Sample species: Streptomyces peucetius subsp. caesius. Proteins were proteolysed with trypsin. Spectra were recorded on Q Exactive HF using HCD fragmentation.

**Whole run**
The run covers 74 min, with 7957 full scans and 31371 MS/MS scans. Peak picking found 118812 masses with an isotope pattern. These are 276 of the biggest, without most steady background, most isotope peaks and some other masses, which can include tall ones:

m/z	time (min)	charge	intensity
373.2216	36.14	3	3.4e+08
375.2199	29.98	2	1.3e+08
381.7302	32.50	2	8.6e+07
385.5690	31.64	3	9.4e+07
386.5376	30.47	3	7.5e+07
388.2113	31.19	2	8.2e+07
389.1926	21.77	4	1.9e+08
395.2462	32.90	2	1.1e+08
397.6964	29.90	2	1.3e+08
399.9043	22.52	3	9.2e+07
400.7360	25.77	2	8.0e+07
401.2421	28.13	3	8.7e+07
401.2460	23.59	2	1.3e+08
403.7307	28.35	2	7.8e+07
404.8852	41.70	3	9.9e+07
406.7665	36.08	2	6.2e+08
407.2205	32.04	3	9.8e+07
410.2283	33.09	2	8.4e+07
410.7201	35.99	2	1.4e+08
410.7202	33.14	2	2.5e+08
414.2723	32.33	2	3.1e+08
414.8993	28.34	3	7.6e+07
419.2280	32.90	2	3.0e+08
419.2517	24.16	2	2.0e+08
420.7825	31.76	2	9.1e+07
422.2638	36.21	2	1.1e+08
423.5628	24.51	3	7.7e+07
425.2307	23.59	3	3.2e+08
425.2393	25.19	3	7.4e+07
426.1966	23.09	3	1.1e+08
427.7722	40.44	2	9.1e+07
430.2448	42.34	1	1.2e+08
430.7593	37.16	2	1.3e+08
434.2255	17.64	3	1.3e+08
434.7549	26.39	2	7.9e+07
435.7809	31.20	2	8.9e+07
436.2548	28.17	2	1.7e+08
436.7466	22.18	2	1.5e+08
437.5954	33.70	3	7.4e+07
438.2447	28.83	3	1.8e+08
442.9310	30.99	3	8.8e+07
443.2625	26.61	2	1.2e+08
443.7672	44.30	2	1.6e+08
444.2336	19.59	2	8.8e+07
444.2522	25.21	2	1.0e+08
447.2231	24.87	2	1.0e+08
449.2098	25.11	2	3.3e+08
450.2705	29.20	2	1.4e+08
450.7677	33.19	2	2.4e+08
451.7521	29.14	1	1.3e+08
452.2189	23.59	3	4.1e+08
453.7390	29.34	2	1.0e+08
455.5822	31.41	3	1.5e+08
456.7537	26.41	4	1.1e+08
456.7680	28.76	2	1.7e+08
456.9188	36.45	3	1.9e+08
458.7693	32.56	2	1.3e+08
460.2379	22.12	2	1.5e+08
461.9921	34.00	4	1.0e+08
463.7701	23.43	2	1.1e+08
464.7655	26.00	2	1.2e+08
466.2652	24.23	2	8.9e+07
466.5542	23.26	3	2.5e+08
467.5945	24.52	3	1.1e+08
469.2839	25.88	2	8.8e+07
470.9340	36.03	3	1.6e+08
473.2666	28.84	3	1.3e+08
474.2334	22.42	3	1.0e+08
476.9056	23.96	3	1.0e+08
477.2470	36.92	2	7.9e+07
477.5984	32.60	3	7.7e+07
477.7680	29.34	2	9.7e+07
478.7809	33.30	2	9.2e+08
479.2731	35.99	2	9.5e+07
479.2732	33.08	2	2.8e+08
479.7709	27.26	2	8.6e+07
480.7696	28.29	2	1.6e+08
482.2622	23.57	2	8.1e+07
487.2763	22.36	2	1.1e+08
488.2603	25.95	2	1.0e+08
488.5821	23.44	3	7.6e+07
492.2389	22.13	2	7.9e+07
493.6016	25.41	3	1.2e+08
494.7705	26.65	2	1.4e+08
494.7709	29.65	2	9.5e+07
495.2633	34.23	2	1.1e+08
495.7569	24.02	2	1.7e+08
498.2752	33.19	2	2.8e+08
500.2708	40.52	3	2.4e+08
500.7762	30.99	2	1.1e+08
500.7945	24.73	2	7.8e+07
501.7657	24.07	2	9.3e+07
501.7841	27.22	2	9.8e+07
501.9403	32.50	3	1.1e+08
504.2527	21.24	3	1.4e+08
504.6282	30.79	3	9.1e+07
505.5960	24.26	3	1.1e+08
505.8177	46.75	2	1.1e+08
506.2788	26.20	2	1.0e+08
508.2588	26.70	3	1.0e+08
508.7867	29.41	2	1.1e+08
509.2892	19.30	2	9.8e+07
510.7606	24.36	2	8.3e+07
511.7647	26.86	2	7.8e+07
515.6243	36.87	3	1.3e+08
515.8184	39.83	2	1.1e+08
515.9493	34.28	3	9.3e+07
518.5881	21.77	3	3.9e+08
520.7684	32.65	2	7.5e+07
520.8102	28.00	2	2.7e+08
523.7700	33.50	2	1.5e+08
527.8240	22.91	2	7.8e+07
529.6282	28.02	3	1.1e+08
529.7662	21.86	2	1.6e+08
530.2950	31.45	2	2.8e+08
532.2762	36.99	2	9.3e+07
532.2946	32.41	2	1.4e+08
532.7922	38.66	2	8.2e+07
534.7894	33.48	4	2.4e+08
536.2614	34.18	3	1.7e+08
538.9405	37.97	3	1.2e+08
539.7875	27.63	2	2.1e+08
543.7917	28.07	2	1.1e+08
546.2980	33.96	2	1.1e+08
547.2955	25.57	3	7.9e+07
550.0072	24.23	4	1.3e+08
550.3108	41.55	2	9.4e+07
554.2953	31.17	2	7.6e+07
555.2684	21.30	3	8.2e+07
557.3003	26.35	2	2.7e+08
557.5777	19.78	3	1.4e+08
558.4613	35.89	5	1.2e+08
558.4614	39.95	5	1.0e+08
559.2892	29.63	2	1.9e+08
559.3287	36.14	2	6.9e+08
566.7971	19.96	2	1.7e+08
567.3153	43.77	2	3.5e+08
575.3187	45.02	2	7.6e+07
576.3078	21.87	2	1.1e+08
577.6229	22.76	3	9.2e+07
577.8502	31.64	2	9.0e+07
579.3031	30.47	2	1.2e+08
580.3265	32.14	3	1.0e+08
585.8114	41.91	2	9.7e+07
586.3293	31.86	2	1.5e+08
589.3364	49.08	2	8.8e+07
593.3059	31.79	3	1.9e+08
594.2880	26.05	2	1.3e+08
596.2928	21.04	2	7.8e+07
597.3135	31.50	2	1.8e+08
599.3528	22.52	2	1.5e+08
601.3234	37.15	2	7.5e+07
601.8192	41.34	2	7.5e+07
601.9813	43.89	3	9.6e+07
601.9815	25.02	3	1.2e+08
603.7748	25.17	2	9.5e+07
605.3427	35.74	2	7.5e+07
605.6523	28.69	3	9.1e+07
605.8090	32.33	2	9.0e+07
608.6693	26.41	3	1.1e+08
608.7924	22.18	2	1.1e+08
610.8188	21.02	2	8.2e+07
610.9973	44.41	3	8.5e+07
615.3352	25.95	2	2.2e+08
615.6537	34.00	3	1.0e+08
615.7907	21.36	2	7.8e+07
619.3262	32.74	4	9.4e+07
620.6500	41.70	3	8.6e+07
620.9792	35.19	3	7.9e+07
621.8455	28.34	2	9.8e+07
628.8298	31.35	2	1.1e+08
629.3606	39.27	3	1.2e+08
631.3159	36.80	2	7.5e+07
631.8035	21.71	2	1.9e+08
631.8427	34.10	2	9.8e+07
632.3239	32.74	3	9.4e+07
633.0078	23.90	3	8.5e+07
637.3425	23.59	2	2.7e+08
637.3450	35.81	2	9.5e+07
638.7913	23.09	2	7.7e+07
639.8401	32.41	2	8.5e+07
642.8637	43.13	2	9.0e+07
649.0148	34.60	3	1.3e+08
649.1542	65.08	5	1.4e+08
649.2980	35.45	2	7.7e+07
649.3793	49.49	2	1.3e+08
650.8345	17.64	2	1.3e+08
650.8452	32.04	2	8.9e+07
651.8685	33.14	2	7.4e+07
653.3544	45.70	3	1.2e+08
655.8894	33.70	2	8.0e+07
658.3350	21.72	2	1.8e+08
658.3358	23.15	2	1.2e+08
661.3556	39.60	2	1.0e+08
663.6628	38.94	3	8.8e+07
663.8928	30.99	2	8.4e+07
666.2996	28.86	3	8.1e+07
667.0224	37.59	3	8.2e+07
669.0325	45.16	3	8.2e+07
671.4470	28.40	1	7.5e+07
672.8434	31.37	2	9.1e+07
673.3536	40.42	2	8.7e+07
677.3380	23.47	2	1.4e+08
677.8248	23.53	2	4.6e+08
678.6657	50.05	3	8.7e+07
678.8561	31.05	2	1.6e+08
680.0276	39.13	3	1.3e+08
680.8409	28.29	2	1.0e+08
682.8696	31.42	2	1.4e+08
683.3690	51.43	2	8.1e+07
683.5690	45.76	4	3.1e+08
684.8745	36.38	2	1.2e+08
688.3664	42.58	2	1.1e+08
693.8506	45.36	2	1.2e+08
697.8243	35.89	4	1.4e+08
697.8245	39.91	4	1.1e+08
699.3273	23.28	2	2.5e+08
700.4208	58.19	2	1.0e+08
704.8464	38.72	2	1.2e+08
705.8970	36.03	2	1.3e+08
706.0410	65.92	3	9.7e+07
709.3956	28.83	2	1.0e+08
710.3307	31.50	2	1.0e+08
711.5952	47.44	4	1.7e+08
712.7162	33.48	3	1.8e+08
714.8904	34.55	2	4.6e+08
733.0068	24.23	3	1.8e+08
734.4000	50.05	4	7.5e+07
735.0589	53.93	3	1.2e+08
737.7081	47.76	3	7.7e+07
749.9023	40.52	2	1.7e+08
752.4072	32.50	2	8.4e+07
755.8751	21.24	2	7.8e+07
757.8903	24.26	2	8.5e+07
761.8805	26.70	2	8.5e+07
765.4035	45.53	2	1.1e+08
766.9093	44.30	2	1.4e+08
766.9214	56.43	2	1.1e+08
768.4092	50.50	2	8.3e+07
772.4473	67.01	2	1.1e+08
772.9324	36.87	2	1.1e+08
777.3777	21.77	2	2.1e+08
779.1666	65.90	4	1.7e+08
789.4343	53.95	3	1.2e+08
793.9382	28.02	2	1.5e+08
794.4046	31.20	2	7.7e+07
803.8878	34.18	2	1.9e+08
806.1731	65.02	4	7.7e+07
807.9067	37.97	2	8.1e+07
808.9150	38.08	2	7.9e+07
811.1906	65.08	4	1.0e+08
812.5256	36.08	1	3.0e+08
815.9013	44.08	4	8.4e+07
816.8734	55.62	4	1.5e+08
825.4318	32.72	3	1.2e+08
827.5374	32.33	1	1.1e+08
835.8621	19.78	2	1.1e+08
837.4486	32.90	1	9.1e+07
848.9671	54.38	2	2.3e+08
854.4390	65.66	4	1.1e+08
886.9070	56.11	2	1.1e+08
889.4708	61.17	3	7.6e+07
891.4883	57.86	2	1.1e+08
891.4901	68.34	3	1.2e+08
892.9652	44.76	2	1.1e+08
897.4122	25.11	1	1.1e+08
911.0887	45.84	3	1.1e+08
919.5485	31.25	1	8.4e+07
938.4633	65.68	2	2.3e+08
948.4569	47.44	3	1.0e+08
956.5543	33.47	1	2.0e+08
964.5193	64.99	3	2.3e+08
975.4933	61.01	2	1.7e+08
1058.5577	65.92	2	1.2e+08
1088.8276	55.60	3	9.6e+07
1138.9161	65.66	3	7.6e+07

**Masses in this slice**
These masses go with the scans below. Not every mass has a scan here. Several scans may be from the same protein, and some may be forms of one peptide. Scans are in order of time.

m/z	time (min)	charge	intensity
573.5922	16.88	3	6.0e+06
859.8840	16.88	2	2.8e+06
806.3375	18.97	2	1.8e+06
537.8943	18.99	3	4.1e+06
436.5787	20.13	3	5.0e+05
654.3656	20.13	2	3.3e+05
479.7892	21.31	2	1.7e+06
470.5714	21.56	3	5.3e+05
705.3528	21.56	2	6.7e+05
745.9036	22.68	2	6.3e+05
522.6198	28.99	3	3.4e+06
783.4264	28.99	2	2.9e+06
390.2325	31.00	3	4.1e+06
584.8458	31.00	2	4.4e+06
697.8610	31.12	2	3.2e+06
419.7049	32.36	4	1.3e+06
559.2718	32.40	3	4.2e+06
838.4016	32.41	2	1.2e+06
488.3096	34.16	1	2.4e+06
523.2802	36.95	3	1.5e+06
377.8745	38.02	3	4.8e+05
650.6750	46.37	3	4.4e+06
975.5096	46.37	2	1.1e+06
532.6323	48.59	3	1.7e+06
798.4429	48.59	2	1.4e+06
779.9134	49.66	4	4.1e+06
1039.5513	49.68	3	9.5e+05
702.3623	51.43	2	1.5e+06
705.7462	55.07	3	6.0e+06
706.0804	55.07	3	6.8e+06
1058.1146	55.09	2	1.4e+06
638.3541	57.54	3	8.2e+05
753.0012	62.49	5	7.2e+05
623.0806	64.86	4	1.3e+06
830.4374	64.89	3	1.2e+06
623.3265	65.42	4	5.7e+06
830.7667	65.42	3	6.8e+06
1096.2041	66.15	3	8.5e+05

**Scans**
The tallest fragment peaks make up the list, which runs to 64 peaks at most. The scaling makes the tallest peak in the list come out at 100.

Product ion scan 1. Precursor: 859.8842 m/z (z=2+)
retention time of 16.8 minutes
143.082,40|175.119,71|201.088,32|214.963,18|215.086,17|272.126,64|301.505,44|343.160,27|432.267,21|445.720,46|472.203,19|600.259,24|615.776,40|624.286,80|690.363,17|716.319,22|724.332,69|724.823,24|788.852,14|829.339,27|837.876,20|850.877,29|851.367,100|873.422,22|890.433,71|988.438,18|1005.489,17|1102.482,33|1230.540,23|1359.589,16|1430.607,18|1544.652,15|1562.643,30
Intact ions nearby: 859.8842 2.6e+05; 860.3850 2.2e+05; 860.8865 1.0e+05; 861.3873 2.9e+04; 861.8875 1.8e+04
Identified fragments: b2 (143.08), y1 (175.12), int AE (201.09), b3 (272.13), b4 (343.16), y3 (432.27), y7^2+ (445.72), b5 (472.20), b6 (600.26), y10-17^2+ (615.78), y10^2+ (624.29), y5 (690.36), y12^2+ (724.33), y13^2+ (788.85), b8 (829.34), precursor-18^2+ (850.88), precursor-17^2+ (851.37), y7-17 (873.42), y7 (890.43), y8-17 (988.44), y9-17 (1102.48), y10-17 (1230.54), y11-17 (1359.59), y12-17 (1430.61), b14 (1544.65)
Putative peptide: AAEAEQNDAEEETRR
Match probability: 0.99

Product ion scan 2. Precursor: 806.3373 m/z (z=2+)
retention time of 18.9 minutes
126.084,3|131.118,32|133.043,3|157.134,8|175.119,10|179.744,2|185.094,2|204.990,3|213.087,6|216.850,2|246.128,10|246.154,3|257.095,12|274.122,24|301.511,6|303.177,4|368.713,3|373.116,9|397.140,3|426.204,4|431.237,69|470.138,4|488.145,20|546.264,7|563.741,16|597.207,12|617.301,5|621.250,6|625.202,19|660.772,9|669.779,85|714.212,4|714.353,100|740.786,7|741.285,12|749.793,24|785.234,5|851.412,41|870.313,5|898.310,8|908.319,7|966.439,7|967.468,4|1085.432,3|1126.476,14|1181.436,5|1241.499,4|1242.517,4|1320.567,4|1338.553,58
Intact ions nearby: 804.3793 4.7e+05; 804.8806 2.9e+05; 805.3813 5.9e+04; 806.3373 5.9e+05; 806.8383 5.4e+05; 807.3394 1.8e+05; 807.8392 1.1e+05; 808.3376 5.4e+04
Identified fragments: imm C(cam) (133.04), y1 (175.12), int PD-28 (185.09), int PD (213.09), a2 (246.13), y2 (246.15), b2 (274.12), y3 (303.18), int C(+57.02)PD (373.12), y5 (431.24), int PDC(+57.02)D (488.15), y6 (546.26), y11^2+ (563.74), y7 (617.30), y12^2+ (621.25), int PDC(+57.02)DH (625.20), y13-18^2+ (660.77), y13^2+ (669.78), y8 (714.35), y14-18^2+ (740.79), y14-17^2+ (741.29), y14^2+ (749.79), y9 (851.41), b7 (898.31), y10 (966.44), y11 (1126.48), b10 (1181.44), y12 (1241.50), y13 (1338.55)
Putative peptide: IC(+57.02)PDC(+57.02)DHPADGAGAR
Match probability: 0.99

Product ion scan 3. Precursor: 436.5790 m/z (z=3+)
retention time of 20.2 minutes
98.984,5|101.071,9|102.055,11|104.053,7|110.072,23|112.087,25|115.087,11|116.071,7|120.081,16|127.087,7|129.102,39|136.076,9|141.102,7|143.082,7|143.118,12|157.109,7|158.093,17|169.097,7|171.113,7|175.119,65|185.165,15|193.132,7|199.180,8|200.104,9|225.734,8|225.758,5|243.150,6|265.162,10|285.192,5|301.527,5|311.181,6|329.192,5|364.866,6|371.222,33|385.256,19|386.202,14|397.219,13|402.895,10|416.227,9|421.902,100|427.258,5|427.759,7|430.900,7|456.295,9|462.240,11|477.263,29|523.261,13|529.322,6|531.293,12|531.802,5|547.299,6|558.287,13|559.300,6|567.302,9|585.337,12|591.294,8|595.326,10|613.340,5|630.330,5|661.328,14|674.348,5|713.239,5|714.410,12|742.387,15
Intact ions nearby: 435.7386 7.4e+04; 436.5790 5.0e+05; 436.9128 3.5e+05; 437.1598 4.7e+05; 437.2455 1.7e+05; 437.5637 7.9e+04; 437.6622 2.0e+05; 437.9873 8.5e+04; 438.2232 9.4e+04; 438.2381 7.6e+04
Identified fragments: imm E (102.06), imm R-17 (112.09), y1-18 (157.11), y1-17 (158.09), a2 (171.11), y1 (175.12), y3^2+ (193.13), y6^2+ (371.22), y3 (385.26), y10^3+ (402.90), precursor-17^3+ (430.90), y4 (456.30), b8^2+ (462.24), y8^2+ (477.26), b10^2+ (567.30), y5 (585.34), y10-17^2+ (595.33)
Putative peptide: TPRPDREAPLR
Match probability: 0.99

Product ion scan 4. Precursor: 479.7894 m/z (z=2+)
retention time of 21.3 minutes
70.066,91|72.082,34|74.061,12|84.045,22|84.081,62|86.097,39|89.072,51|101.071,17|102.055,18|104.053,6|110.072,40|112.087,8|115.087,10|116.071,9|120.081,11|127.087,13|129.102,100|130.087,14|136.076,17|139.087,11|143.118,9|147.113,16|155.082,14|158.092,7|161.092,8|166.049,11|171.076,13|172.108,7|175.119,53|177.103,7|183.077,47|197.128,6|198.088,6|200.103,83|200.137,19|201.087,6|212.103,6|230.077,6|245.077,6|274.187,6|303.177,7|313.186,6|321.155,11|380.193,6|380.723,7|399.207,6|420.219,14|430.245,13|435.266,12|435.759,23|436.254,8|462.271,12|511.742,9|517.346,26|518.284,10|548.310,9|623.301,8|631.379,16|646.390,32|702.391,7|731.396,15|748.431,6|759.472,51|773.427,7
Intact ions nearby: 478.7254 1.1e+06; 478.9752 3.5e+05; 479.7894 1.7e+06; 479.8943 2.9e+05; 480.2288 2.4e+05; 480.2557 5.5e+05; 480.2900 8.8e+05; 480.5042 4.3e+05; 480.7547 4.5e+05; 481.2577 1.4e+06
Identified fragments: imm T (74.06), imm E-18 (84.05), imm K-17 (84.08), imm L/I (86.10), imm Q (101.07), imm E (102.06), imm R-17 (112.09), y1-18 (129.10), y1-17 (130.09), y1 (147.11), a2 (172.11), b2-17 (183.08), b2 (200.10), b3 (313.19), y7-18^2+ (435.27), y7-17^2+ (435.76), y4 (517.35), y5 (646.39), y6 (759.47)
Putative peptide: AQLETLRK
Match probability: 0.99
From: 3-isopropylmalate dehydratase large subunit (leuC, A0ABY6ICB7)

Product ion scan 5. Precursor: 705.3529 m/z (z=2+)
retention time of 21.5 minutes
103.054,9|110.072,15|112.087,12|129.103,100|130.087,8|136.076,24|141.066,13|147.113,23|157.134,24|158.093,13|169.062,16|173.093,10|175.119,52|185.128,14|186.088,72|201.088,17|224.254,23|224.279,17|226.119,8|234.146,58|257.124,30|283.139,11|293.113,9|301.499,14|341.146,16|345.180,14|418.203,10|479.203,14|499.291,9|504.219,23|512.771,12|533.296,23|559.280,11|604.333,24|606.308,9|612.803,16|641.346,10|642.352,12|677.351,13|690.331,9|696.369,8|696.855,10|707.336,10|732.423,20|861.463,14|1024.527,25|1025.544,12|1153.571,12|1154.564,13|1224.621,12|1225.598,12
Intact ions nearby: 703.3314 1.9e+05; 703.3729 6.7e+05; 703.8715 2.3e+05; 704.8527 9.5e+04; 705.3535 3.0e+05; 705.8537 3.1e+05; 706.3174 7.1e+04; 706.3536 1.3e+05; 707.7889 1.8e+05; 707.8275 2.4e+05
Identified fragments: y1-18 (129.10), y1-17 (130.09), imm Y (136.08), y1 (147.11), a2 (158.09), b2-17 (169.06), int AE-28 (173.09), b2 (186.09), int AE (201.09), y2 (234.15), b3 (257.12), int EY (293.11), y3-18 (345.18), y9^2+ (512.77), y5 (533.30), y6 (604.33), y11^2+ (612.80), y7 (732.42), y8 (861.46), y9 (1024.53), y10 (1153.57), y10 M+1 (1154.56), y11 (1224.62)
Putative peptide: ANAEYEKAGLESK
Match probability: 0.99

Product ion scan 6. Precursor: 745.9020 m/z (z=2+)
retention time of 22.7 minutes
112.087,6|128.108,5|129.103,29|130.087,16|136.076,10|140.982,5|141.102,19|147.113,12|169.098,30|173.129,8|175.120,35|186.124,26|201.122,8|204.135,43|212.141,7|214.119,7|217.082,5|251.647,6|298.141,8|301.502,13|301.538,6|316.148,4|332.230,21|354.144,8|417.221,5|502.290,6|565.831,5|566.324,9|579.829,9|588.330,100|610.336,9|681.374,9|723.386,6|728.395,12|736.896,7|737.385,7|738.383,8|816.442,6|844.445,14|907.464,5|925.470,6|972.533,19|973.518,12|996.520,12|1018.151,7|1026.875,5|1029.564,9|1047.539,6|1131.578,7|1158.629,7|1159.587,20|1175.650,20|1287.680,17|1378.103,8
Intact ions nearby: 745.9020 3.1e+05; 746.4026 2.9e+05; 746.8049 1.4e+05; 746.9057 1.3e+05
Identified fragments: imm R-17 (112.09), y1-18 (129.10), y1-17 (130.09), imm Y (136.08), y1 (147.11), a2 (173.13), b2 (201.12), b3-18 (298.14), b3 (316.15), y2 (332.23), y4 (566.32), y10^2+ (588.33), precursor-18^2+ (736.90), precursor-17^2+ (737.39), b9-18 (907.46), b9 (925.47), b10 (996.52), a11 (1131.58), y10-17 (1158.63), b11 (1159.59), y10 (1175.65)
Putative peptide: VTDPAGRVEAYK(+57.02)K
Match probability: 0.70
Alternative assignments: VTDPAGRVEAYKK(+57.02) [0.05]
These differ only in where the modification sits.

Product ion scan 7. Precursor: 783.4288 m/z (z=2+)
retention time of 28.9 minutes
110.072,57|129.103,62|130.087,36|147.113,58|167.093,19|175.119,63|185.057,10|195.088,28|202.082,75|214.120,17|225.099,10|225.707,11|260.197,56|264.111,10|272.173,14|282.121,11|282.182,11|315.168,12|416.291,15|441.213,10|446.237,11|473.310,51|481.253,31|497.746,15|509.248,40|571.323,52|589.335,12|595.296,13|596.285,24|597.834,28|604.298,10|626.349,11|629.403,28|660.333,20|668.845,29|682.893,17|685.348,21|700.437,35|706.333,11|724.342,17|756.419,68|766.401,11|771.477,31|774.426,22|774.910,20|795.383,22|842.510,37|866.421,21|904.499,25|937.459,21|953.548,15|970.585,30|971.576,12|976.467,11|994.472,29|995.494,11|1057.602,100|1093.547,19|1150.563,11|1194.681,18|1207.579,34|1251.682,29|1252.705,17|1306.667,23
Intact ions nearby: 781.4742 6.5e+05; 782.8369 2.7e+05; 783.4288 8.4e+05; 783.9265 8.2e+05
Identified fragments: imm H (110.07), y1-18 (129.10), y1-17 (130.09), y1 (147.11), int GH-28 (167.09), b2-17 (185.06), int GH (195.09), b2 (202.08), int AAA (214.12), int HS (225.10), y2 (260.20), int GHS-18 (264.11), int GHS (282.12), b3 (315.17), y4 (416.29), y5 (473.31), a5 (481.25), b11^2+ (497.75), b5 (509.25), b14-18^2+ (595.30), b6 (596.29), y13^2+ (597.83), b14^2+ (604.30), y14^2+ (626.35), y7 (629.40), y15^2+ (682.89), y8 (700.44), b7-18 (706.33), b7 (724.34), y9 (771.48), precursor-18^2+ (774.43), precursor-17^2+ (774.91), b8 (795.38), y10 (842.51), b9 (866.42), b10 (937.46), y11-17 (953.55), y11 (970.59), b11-18 (976.47), b11 (994.47), y12 (1057.60), b12 (1093.55), b13 (1150.56), y13 (1194.68), b14 (1207.58), y14 (1251.68), b15 (1306.67)
Putative peptide: SNIGHSQAAAGVGGVIK
Match probability: 0.90
Alternative assignments: SNLGHSQAAAGVGGVIK [0.05]
These differ only by I and L, which have the same mass.

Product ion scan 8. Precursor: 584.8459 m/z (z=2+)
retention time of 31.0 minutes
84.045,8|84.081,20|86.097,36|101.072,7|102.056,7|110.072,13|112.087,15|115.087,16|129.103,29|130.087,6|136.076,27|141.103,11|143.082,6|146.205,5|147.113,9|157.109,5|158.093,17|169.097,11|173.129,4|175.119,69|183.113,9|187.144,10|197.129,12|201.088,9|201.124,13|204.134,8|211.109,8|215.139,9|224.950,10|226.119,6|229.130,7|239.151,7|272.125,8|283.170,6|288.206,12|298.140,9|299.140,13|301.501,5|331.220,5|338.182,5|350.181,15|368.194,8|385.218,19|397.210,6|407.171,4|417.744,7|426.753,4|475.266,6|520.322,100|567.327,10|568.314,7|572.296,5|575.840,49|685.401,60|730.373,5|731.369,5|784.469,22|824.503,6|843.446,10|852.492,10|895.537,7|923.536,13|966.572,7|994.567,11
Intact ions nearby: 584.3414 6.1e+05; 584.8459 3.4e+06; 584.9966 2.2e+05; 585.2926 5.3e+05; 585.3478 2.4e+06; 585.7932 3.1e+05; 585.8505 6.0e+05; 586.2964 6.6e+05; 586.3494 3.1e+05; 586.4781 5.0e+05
Identified fragments: imm E-18 (84.05), imm L/I (86.10), a1 (102.06), imm R-17 (112.09), int AA-28 (115.09), int AA (143.08), y1-18 (157.11), y1-17 (158.09), y1 (175.12), int VP (197.13), a2 (201.12), b2-18 (211.11), y2-17 (229.13), b3-17 (368.19), b3 (385.22), b8-18^2+ (417.74), b8^2+ (426.75), y5 (475.27), y10^2+ (520.32), precursor-18^2+ (575.84), y7 (685.40), y8 (784.47), a8 (824.50), b8 (852.49), a9 (895.54), b9 (923.54), a10 (966.57), b10 (994.57)
Putative peptide: EVRVPLSAAAR
Match probability: 0.99

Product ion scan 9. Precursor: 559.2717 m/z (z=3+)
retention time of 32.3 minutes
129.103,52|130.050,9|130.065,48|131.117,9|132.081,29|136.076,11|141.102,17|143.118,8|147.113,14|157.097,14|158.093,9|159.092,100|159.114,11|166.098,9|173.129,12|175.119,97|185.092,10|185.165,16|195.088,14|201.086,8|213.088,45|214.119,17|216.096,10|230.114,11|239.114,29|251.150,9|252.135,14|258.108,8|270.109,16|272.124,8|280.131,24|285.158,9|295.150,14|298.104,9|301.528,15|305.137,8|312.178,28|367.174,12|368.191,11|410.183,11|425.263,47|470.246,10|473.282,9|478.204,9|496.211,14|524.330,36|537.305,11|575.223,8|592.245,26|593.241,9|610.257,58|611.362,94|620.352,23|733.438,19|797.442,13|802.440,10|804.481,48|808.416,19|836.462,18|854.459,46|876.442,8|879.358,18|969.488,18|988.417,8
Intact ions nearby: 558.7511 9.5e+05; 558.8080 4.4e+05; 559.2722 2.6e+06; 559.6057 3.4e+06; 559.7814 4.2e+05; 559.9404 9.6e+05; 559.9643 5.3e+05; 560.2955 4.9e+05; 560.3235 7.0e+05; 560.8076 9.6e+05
Identified fragments: y1-17 (158.09), imm W (159.09), y1 (175.12), int PD-28 (185.09), int PD (213.09), int TQ (230.11), b2 (239.11), int LH (251.15), int QE (258.11), int PDG (270.11), y2-17 (295.15), y2 (312.18), b3 (367.17), y3 (425.26), b4-18 (478.20), b4 (496.21), y4 (524.33), b5-18 (592.25), b5 (610.26), y5 (611.36), y6 (797.44), y7 (854.46), b8 (879.36), y8 (969.49)
Putative peptide: HTQENPDGWSVLHR
Match probability: 0.99
From: TetR/AcrR family transcriptional regulator (OGH68_21095, A0ABY6I9N1)

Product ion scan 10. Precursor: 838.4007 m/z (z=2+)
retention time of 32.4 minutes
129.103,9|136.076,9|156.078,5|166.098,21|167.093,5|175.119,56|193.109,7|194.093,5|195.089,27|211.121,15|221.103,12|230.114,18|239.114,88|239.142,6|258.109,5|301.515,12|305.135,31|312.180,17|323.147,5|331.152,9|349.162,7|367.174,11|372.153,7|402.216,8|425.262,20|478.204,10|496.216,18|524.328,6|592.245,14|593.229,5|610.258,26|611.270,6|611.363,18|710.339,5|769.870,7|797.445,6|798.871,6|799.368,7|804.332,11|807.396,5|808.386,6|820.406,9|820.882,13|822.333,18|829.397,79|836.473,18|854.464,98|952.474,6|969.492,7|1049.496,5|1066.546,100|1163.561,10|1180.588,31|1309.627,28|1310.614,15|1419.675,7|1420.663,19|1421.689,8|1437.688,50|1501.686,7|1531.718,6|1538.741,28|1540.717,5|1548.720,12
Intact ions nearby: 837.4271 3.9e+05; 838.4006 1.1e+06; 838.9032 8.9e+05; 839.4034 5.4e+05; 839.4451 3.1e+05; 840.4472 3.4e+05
Same neutral mass as scan 9, in a different charge state and at about the same time. Shared peaks include that scan's y1, y2, y3, y4, y5, y6, y7 and y8.
Identified fragments: y1 (175.12), a2 (211.12), b2-18 (221.10), int TQ (230.11), b2 (239.11), int QE (258.11), y2 (312.18), b3-18 (349.16), b3 (367.17), int QEN (372.15), y3 (425.26), b4-18 (478.20), b4 (496.22), y4 (524.33), b5-18 (592.25), b5-17 (593.23), b5 (610.26), y5 (611.36), y12-18^2+ (710.34), y13^2+ (769.87), y6 (797.45), b7-18 (804.33), b7 (822.33), precursor-18^2+ (829.40), y7 (854.46), y8-17 (952.47), y8 (969.49), y9 (1066.55), y10-17 (1163.56), y10 (1180.59), y11 (1309.63), y12-18 (1419.68), y12-17 (1420.66), y12 (1437.69), b13 (1501.69), y13 (1538.74)
Putative peptide: HTQENPDGWSVLHR
Match probability: 0.99
From: TetR/AcrR family transcriptional regulator (OGH68_21095, A0ABY6I9N1)

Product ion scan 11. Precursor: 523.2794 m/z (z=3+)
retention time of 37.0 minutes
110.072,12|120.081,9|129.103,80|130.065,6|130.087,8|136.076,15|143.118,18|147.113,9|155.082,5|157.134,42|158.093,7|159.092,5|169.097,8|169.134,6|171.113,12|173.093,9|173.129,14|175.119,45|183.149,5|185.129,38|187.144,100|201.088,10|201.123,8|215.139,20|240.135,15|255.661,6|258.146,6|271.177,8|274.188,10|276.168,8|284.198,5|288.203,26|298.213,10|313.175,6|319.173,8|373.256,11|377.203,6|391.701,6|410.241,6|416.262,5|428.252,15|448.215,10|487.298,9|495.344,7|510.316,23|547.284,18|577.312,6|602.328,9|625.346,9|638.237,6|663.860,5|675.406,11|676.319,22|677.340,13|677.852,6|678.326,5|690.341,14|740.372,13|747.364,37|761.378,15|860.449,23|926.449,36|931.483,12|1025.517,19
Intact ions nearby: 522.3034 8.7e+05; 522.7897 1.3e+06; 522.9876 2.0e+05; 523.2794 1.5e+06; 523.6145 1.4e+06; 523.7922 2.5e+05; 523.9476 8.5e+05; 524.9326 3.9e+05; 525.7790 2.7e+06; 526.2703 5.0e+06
Identified fragments: imm H (110.07), y1-17 (158.09), imm W (159.09), y1 (175.12), a2 (187.14), b2 (215.14), y4^2+ (255.66), y2 (274.19), y5^2+ (313.18), y3 (373.26), int AEKV (428.25), y4 (510.32), y9^2+ (577.31), y5 (625.35), y6 (740.37), y7 (926.45), y8 (1025.52)
Putative peptide: TLAEKVWDDHVVR
Match probability: 0.99
From: 3-isopropylmalate dehydratase large subunit (leuC, A0ABY6ICB7)
Probable second peptide in the scan: IGLATADDIR [z=2] - b2 (171.11), b3 (284.20), y2 (288.20), y6 (690.34), y7 (761.38), y9 (931.48)

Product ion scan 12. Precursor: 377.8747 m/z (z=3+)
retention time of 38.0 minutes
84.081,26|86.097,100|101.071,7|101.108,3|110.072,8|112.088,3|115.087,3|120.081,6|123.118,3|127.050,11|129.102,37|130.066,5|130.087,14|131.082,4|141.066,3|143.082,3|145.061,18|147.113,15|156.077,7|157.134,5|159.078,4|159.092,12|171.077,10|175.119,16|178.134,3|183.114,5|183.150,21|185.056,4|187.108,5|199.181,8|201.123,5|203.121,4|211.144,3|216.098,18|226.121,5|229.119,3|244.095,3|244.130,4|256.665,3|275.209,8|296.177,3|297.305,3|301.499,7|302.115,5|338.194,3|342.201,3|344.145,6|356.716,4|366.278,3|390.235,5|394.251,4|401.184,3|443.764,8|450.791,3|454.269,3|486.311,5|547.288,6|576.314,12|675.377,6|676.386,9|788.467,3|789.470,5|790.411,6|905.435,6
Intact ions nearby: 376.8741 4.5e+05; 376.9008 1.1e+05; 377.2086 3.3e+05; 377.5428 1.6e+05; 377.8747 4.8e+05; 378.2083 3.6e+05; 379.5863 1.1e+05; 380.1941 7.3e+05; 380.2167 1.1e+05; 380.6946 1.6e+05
Identified fragments: imm K-17 (84.08), imm L/I (86.10), imm K (101.11), y1-18 (129.10), y1-17 (130.09), y1 (147.11), imm W (159.09), y3-17^2+ (187.11), a2 (199.18), y2 (275.21), y5^2+ (338.19), b3 (342.20), int LDD (344.15), y3 (390.24), int DVW (401.18), y4 (576.31), y5 (675.38), y6 (790.41), y7 (905.44)
Putative peptide: ILDDVWDKK
Match probability: 0.99

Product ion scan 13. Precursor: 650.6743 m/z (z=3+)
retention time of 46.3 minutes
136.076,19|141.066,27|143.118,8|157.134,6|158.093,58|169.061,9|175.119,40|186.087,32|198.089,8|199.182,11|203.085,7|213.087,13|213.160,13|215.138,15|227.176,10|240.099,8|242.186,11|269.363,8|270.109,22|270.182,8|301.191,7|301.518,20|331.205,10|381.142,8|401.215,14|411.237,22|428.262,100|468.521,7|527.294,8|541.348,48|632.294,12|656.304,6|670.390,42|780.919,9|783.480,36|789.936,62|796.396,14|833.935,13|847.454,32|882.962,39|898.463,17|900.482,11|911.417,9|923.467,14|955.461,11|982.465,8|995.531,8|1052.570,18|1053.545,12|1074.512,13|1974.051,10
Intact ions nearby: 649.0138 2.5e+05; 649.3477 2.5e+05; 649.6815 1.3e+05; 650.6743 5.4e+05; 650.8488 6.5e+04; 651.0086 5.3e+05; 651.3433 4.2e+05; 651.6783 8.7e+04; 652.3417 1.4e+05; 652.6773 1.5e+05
Identified fragments: a2 (158.09), b2-17 (169.06), y1 (175.12), b2 (186.09), int PD (213.09), b3-17 (240.10), int GPD (270.11), y3 (331.21), y4-17 (411.24), y4 (428.26), int QRLE (527.29), y5 (541.35), b12-17^2+ (632.29), b6 (656.30), y6 (670.39), y14-18^2+ (780.92), y7 (783.48), y14^2+ (789.94), y15^2+ (847.45), y16^2+ (882.96), b9 (955.46), y10 (1052.57)
Putative peptide: NAADQRLEGPDIELPGVR
Match probability: 0.99

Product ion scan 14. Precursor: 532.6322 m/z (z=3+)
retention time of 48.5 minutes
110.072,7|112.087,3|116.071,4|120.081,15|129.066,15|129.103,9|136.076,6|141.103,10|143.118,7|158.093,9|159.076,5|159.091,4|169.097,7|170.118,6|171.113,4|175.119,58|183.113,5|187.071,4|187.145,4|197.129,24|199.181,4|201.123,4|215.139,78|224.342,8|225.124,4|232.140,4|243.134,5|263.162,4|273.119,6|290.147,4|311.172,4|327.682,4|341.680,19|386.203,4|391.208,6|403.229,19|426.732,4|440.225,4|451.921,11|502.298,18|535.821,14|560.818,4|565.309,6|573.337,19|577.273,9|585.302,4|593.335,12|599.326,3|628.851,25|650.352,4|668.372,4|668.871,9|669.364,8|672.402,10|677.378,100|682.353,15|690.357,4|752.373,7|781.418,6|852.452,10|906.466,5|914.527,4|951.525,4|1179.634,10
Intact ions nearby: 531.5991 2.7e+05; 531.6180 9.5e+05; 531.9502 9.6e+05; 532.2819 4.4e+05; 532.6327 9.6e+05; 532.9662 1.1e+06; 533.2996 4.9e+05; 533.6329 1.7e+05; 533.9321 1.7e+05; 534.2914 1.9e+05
Identified fragments: imm R-17 (112.09), int PA-28 (141.10), int VA-28 (143.12), y1-17 (158.09), int AD-28 (159.08), int PA (169.10), int VA (171.11), y1 (175.12), int AD (187.07), a2 (215.14), b2-18 (225.12), b2 (243.13), y2-17 (273.12), y2 (290.15), b6^2+ (341.68), y3-17 (386.20), y3 (403.23), int PADR (440.23), y12^3+ (451.92), y4 (502.30), y9^2+ (535.82), y5 (573.34), y10^2+ (593.34), y11^2+ (628.85), y12-18^2+ (668.37), y12-17^2+ (668.87), y6 (672.40), y12^2+ (677.38), b6 (682.35), b8-18 (906.47), y8 (914.53)
Putative peptide: EIPADRLEVAVLDR
Match probability: 0.99

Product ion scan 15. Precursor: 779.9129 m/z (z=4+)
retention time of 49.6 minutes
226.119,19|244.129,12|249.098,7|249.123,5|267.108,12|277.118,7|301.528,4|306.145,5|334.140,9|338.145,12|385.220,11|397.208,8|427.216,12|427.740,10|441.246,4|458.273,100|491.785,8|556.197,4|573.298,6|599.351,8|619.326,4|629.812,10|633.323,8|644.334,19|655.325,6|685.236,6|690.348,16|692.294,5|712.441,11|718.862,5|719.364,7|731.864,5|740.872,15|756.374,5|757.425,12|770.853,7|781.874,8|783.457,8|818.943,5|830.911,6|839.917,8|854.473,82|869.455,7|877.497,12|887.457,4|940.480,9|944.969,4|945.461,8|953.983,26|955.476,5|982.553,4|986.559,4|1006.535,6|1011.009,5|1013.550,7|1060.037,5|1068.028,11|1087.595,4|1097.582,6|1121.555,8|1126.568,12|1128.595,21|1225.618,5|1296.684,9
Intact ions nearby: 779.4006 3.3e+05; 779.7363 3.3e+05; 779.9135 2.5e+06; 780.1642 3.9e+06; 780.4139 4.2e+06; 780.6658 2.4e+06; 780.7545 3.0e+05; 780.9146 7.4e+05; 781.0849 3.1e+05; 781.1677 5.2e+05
Identified fragments: int DK (244.13), b3 (385.22), int PIAD (397.21), int PTLD (427.22), y8^2+ (427.74), y4-17 (441.25), y4 (458.27), y9^2+ (491.79), y5 (573.30), b5 (599.35), b11^2+ (633.32), y6 (644.33), int PTLDID (655.33), b12^2+ (690.35), b6 (712.44), b13-18^2+ (731.86), b13^2+ (740.87), y7 (757.43), b7 (783.46), y15^2+ (818.94), b15-18^2+ (830.91), b15^2+ (839.92), y8 (854.47), b16-18^2+ (887.46), b17-18^2+ (944.97), b17-17^2+ (945.46), b17^2+ (953.98), y9 (982.55), b9 (1013.55), b19^2+ (1068.03), y10 (1097.58), b10 (1128.60)
Putative peptide: RLDLTIATEDHNTPTLDIDKPIADPVSR
Match probability: 0.99
From: 3-isopropylmalate dehydratase large subunit (leuC, A0ABY6ICB7)

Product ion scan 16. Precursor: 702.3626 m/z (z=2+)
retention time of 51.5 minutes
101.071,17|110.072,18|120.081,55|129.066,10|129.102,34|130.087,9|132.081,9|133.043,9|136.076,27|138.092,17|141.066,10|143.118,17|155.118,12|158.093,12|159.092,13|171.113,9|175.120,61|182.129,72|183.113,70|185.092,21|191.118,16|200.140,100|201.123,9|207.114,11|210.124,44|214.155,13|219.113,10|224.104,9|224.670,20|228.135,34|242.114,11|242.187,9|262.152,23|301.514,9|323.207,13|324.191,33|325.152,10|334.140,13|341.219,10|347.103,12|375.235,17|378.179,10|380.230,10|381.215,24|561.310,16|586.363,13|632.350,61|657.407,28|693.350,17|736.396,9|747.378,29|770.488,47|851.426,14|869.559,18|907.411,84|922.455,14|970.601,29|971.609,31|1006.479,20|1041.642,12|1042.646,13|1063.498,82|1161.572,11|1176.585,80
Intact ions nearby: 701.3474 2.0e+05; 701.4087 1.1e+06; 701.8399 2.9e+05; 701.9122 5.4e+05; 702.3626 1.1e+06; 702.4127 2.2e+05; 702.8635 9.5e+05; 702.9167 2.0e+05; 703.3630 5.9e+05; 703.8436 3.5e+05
Identified fragments: a1 (101.07), imm C(cam) (133.04), int LG-28 (143.12), y1-17 (158.09), imm W (159.09), int LG (171.11), y1 (175.12), int LS-18 (183.11), a2 (200.14), int LS (201.12), b2-18 (210.12), b2 (228.14), y2 (262.15), b3-18 (323.21), b3-17 (324.19), b3 (341.22), int C(+57.02)DA (347.10), y3 (375.24), b4-18 (380.23), b4-17 (381.22), y4 (561.31), y5 (632.35), precursor-18^2+ (693.35), y6 (747.38), y7 (907.41), y8 (1006.48), y9 (1063.50), y10 (1176.59)
Putative peptide: QVLGVC(+57.02)DAWLSR
Match probability: 0.99

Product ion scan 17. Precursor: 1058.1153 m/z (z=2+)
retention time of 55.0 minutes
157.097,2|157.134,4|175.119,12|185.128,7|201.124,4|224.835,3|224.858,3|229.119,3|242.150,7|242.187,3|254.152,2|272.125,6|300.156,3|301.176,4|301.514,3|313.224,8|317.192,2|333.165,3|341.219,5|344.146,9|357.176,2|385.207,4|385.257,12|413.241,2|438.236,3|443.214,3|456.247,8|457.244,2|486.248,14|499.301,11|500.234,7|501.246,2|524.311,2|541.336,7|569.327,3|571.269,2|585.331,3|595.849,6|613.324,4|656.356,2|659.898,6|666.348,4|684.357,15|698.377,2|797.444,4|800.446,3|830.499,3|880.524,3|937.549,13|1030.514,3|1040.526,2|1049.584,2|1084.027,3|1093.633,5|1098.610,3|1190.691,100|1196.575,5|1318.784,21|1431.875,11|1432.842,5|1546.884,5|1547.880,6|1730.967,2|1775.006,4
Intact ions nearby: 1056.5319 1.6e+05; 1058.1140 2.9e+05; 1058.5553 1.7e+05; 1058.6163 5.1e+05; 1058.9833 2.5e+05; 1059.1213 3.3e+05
Identified fragments: int GV (157.10), a2 (157.13), y1 (175.12), b2 (185.13), int DL-28 (201.12), int DL (229.12), b3 (242.15), int IK (242.19), int PGV (254.15), int GVD (272.13), int VAE (300.16), a4 (313.22), b4 (341.22), int DLD (344.15), int IGVD (385.21), y3 (385.26), b5-18 (438.24), int VDLD (443.21), b5 (456.25), a6 (541.34), b6 (569.33), y5 (585.33), y12^2+ (595.85), y13^2+ (659.90), b7-18 (666.35), b7 (684.36), b8 (797.44), y16^2+ (830.50), y8 (880.52), y9 (937.55), precursor-17^2+ (1049.58), y11 (1093.63), y12 (1190.69), y13 (1318.78), y14 (1431.88), y15 (1546.88), y15 M+1 (1547.88), b18 (1730.97), y17 (1775.01)
Putative peptide: AIGVDLDIKPGVGPVVAEPIR
Match probability: 0.99

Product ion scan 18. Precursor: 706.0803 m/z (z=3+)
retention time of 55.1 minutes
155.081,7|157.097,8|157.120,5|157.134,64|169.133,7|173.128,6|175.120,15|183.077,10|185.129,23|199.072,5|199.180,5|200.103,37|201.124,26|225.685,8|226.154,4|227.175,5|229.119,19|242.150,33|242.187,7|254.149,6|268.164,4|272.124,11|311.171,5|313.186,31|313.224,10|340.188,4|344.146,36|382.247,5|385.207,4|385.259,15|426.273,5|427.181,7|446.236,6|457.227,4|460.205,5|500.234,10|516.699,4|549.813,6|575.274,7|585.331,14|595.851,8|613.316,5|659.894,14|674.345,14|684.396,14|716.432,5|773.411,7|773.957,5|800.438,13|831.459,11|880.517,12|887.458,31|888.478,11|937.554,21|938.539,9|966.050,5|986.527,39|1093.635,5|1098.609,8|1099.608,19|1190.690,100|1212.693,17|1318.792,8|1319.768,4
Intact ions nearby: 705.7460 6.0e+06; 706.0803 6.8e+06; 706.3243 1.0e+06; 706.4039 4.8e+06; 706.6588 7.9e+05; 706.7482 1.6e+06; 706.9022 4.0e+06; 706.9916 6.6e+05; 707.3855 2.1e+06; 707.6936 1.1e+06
Identified fragments: int PG (155.08), int GV (157.10), a2 (157.13), y1 (175.12), b2 (185.13), int DL-28 (201.12), int KP (226.15), int DL (229.12), b3 (242.15), int IK (242.19), int PGV (254.15), int GVD (272.12), int PGVG (311.17), int EPI (340.19), int DLD (344.15), int KPGV (382.25), int IGVD (385.21), y3 (385.26), int DLDI (457.23), y5 (585.33), y12^2+ (595.85), y13^2+ (659.89), y6 (684.40), y14^2+ (716.43), y15^2+ (773.96), y8 (880.52), y9 (937.55), y19^2+ (966.05), y11 (1093.64), y12 (1190.69), y13 (1318.79)
Putative peptide: AIGVDLDIKPGVGPVVAEPIR selected as M+1
Match probability: 0.99

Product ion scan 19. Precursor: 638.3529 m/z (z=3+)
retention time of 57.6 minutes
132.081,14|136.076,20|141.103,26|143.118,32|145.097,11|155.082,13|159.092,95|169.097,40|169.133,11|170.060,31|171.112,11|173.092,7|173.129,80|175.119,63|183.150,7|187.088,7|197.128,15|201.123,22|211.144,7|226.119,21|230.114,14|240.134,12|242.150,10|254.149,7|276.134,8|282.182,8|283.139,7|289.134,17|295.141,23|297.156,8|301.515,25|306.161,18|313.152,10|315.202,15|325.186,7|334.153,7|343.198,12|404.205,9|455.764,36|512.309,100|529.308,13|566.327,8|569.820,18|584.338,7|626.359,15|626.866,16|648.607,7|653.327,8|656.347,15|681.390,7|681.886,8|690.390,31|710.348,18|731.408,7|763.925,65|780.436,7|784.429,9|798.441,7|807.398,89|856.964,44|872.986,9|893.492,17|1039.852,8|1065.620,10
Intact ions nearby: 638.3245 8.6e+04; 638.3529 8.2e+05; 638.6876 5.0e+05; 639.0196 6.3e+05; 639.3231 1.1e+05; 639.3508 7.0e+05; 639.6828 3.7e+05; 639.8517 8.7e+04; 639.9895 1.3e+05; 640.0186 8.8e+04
Identified fragments: imm W (159.09), int PV-28 (169.13), a2 (173.13), y1 (175.12), int LP-28 (183.15), int PV (197.13), b2 (201.12), int LP (211.14), int PQ (226.12), int QL (242.15), int PVG (254.15), int FQ (276.13), int WF-28 (306.16), int WF (334.15), y8^2+ (455.76), y9^2+ (512.31), y5 (529.31), y10^2+ (569.82), y11^2+ (626.36), y11^2+ M+1 (626.87), y12-18^2+ (681.39), y12-18^2+ M+1 (681.89), y12^2+ (690.39), y13^2+ (763.93), y14^2+ (856.96), y8-17 (893.49)
Putative peptide: TVWFQLDLPQRPVGTR
Match probability: 0.99
Probable second peptide in the scan: TAGILAGLPQSVPGYSIDR [z=3] - b2 (173.09), b3 (230.11), b4 (343.20), b7 (584.34), y5 (653.33), y6 (710.35), y7 (807.40)

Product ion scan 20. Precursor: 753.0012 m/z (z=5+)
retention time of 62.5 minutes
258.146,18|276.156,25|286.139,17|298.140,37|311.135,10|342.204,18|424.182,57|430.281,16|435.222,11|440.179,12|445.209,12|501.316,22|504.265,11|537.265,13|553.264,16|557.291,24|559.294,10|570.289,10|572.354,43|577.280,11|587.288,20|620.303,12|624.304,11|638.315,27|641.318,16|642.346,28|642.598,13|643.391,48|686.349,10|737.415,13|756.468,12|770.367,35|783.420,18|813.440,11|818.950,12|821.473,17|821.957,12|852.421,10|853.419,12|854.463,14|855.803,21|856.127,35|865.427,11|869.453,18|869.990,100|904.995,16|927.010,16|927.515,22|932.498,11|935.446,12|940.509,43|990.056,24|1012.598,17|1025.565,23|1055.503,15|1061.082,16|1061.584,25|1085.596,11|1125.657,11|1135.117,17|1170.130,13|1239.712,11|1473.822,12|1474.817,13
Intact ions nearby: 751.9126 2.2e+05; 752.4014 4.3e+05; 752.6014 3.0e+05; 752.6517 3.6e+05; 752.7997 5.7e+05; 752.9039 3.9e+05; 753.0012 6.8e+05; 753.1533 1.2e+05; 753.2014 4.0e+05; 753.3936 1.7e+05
Identified fragments: y2-18 (258.15), y2 (276.16), int PEA (298.14), b3 (342.20), int PPND (424.18), int PEAF (445.21), y4 (504.27), int PPNDL (537.27), b5 (557.29), int PPNDLT (638.32), y7-17 (813.44), y15^2+ (818.95), y16^2+ (854.46), y25^3+ (855.80), b8 (865.43), y17^2+ (905.00), y18^2+ (940.51), y19^2+ (990.06), y20^2+ (1025.57), y21^2+ (1061.08), y21^2+ M+1 (1061.58), y23^2+ (1170.13)
Putative peptide: DLINTPPNDLTPEAFAAVATAAGKEHGVKVQVLDEK selected as M+2
Match probability: 0.90

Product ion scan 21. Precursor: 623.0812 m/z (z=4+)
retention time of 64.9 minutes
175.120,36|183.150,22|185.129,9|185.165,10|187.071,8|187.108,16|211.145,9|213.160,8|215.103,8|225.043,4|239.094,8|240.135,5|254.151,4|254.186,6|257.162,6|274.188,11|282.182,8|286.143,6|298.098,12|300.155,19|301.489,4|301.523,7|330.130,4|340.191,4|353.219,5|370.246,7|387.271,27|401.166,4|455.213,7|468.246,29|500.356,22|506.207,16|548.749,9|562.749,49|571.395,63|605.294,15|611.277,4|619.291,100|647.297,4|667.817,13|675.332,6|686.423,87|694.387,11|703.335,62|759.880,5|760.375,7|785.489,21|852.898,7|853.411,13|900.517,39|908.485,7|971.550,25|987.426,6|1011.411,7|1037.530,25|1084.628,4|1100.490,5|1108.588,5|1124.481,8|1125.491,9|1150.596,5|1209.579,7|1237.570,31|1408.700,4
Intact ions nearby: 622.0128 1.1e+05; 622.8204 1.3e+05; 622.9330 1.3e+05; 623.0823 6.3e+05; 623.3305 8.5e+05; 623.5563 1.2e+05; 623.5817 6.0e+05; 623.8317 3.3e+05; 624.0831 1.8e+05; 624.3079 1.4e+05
Identified fragments: y1 (175.12), int IP-28 (183.15), int AI (185.13), int LV-28 (185.17), int AD (187.07), int DV-28 (187.11), int IP (211.15), int LV (213.16), int DV (215.10), y2-17 (257.16), y2 (274.19), int IPA (282.18), b2 (298.10), int IAD (300.16), int DVD (330.13), int PAIA (353.22), y3-17 (370.25), y3 (387.27), int ADVD (401.17), int PAIAD (468.25), y4 (500.36), b9^2+ (506.21), b10^2+ (562.75), y5 (571.40), b11^2+ (619.29), b12^2+ (667.82), y6 (686.42), b13^2+ (703.34), b14^2+ (759.88), b14^2+ M+1 (760.38), y7 (785.49), b16^2+ (852.90), y8 (900.52), y9 (971.55), b9 (1011.41), y10 (1084.63), b10 (1124.48), b10 M+1 (1125.49), a11 (1209.58), b11 (1237.57)
Putative peptide: HC(+57.02)NGADRAELIPAIADVDAILVR
Match probability: 0.99

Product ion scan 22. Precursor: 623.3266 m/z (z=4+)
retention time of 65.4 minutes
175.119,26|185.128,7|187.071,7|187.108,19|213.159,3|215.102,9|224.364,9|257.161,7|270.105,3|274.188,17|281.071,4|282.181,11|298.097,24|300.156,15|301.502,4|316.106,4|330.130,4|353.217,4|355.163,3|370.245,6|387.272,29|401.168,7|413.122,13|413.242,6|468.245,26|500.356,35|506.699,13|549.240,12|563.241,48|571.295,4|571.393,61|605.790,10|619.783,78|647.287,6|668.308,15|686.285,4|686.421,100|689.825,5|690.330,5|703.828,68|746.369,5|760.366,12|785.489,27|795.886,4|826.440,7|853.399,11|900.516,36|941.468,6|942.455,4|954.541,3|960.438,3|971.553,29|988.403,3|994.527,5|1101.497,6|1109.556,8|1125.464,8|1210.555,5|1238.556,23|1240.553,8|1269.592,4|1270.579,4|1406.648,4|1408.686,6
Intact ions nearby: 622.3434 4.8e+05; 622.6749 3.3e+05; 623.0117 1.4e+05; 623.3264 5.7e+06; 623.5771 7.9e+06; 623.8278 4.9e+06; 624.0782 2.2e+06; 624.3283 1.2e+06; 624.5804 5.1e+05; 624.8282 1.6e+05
Against scan 21, this peptide measures about 0.98 Da heavier. The peaks in common include that scan's y2, y3, y4, y5, y6, y7, y8 and y9. Moved by the same mass, divided by the ion's charge: scan 21's b9^2+ to 506.70, b10^2+ to 563.24, b11 to 1238.56, b11^2+ to 619.78, b12^2+ to 668.31.
Identified fragments: y1 (175.12), int AI (185.13), int AD (187.07), int DV-28 (187.11), int LV (213.16), int DV (215.10), y2-17 (257.16), a2 (270.11), y2 (274.19), int IPA (282.18), b2 (298.10), int IAD (300.16), int DVD (330.13), int PAIA (353.22), y3-17 (370.25), y3 (387.27), int ADVD (401.17), b3 (413.12), int DAIL (413.24), int PAIAD (468.25), y4 (500.36), b9^2+ (506.70), b10^2+ (563.24), y5 (571.39), b11^2+ (619.78), b12^2+ (668.31), y6 (686.42), b13^2+ (703.83), b14^2+ (760.37), y7 (785.49), b15^2+ (795.89), b16^2+ (853.40), y8 (900.52), y9 (971.55), b11 (1238.56), b13 (1406.65)
Putative peptide: HC(+57.02)N(+0.98)GADRAELIPAIADVDAILVR
Match probability: 0.98

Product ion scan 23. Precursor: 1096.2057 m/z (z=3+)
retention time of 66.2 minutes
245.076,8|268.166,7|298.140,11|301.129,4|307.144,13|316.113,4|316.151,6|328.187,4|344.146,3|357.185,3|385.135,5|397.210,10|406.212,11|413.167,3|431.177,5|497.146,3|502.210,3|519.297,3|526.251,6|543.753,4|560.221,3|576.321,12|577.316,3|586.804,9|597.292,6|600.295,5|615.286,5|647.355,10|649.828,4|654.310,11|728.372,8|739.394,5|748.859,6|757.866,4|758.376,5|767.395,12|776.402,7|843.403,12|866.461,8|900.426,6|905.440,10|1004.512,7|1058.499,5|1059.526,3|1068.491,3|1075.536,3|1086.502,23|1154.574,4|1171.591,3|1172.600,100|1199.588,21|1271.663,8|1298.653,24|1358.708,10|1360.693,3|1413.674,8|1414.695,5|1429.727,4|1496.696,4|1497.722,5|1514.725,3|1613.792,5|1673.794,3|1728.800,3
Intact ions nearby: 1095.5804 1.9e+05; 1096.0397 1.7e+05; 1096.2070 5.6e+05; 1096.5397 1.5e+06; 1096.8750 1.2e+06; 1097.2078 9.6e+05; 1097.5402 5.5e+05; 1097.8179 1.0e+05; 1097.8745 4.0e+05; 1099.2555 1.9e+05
Identified fragments: no ion series assigned
Putative peptide: no confident match

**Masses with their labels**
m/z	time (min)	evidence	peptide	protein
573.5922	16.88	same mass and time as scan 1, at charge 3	AAEAEQNDAEEETRR	-
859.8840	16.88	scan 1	AAEAEQNDAEEETRR	-
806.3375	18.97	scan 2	IC(+57.02)PDC(+57.02)DHPADGAGAR	-
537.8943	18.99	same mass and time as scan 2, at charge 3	IC(+57.02)PDC(+57.02)DHPADGAGAR	-
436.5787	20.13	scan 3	TPRPDREAPLR	-
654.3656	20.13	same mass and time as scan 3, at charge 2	TPRPDREAPLR	-
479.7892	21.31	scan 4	AQLETLRK	leuC
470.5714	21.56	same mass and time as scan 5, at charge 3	ANAEYEKAGLESK	-
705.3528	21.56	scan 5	ANAEYEKAGLESK	-
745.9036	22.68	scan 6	VTDPAGRVEAYK(+57.02)K (uncertain)	-
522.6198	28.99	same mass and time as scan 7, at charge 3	SNIGHSQAAAGVGGVIK	-
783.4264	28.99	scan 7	SNIGHSQAAAGVGGVIK	-
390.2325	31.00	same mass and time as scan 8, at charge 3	EVRVPLSAAAR	-
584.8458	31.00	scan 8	EVRVPLSAAAR	-
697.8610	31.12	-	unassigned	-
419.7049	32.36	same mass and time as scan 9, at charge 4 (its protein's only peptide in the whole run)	HTQENPDGWSVLHR	TetR/AcrR family transcriptional regulator (A0ABY6I9N1) (rests on one peptide)
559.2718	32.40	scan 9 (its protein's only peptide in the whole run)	HTQENPDGWSVLHR	TetR/AcrR family transcriptional regulator (A0ABY6I9N1) (rests on one peptide)
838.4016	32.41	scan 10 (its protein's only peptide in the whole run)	HTQENPDGWSVLHR	TetR/AcrR family transcriptional regulator (A0ABY6I9N1) (rests on one peptide)
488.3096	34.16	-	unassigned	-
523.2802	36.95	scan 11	TLAEKVWDDHVVR	leuC
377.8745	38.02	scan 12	ILDDVWDKK	-
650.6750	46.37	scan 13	NAADQRLEGPDIELPGVR	-
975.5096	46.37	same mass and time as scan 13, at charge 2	NAADQRLEGPDIELPGVR	-
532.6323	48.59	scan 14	EIPADRLEVAVLDR	-
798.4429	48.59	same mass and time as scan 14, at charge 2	EIPADRLEVAVLDR	-
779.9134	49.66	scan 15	RLDLTIATEDHNTPTLDIDKPIADPVSR	leuC
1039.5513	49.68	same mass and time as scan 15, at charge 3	RLDLTIATEDHNTPTLDIDKPIADPVSR	leuC
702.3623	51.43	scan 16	QVLGVC(+57.02)DAWLSR	-
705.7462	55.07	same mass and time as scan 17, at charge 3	AIGVDLDIKPGVGPVVAEPIR	-
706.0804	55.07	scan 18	AIGVDLDIKPGVGPVVAEPIR selected as M+1	-
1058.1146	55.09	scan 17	AIGVDLDIKPGVGPVVAEPIR	-
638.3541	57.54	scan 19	TVWFQLDLPQRPVGTR	-
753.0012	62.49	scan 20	DLINTPPNDLTPEAFAAVATAAGKEHGVKVQVLDEK selected as M+2	-
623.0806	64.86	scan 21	HC(+57.02)NGADRAELIPAIADVDAILVR	-
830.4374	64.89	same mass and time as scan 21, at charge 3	HC(+57.02)NGADRAELIPAIADVDAILVR	-
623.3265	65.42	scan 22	HC(+57.02)N(+0.98)GADRAELIPAIADVDAILVR	-
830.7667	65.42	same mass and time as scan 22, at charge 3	HC(+57.02)N(+0.98)GADRAELIPAIADVDAILVR	-
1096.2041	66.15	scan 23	unassigned	-

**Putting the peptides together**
- Scans 4, 11 and 15: 3 peptides of 3-isopropylmalate dehydratase large subunit (leuC, A0ABY6ICB7). These scans cover residues 4-16 and 53-88 of its 474 residues.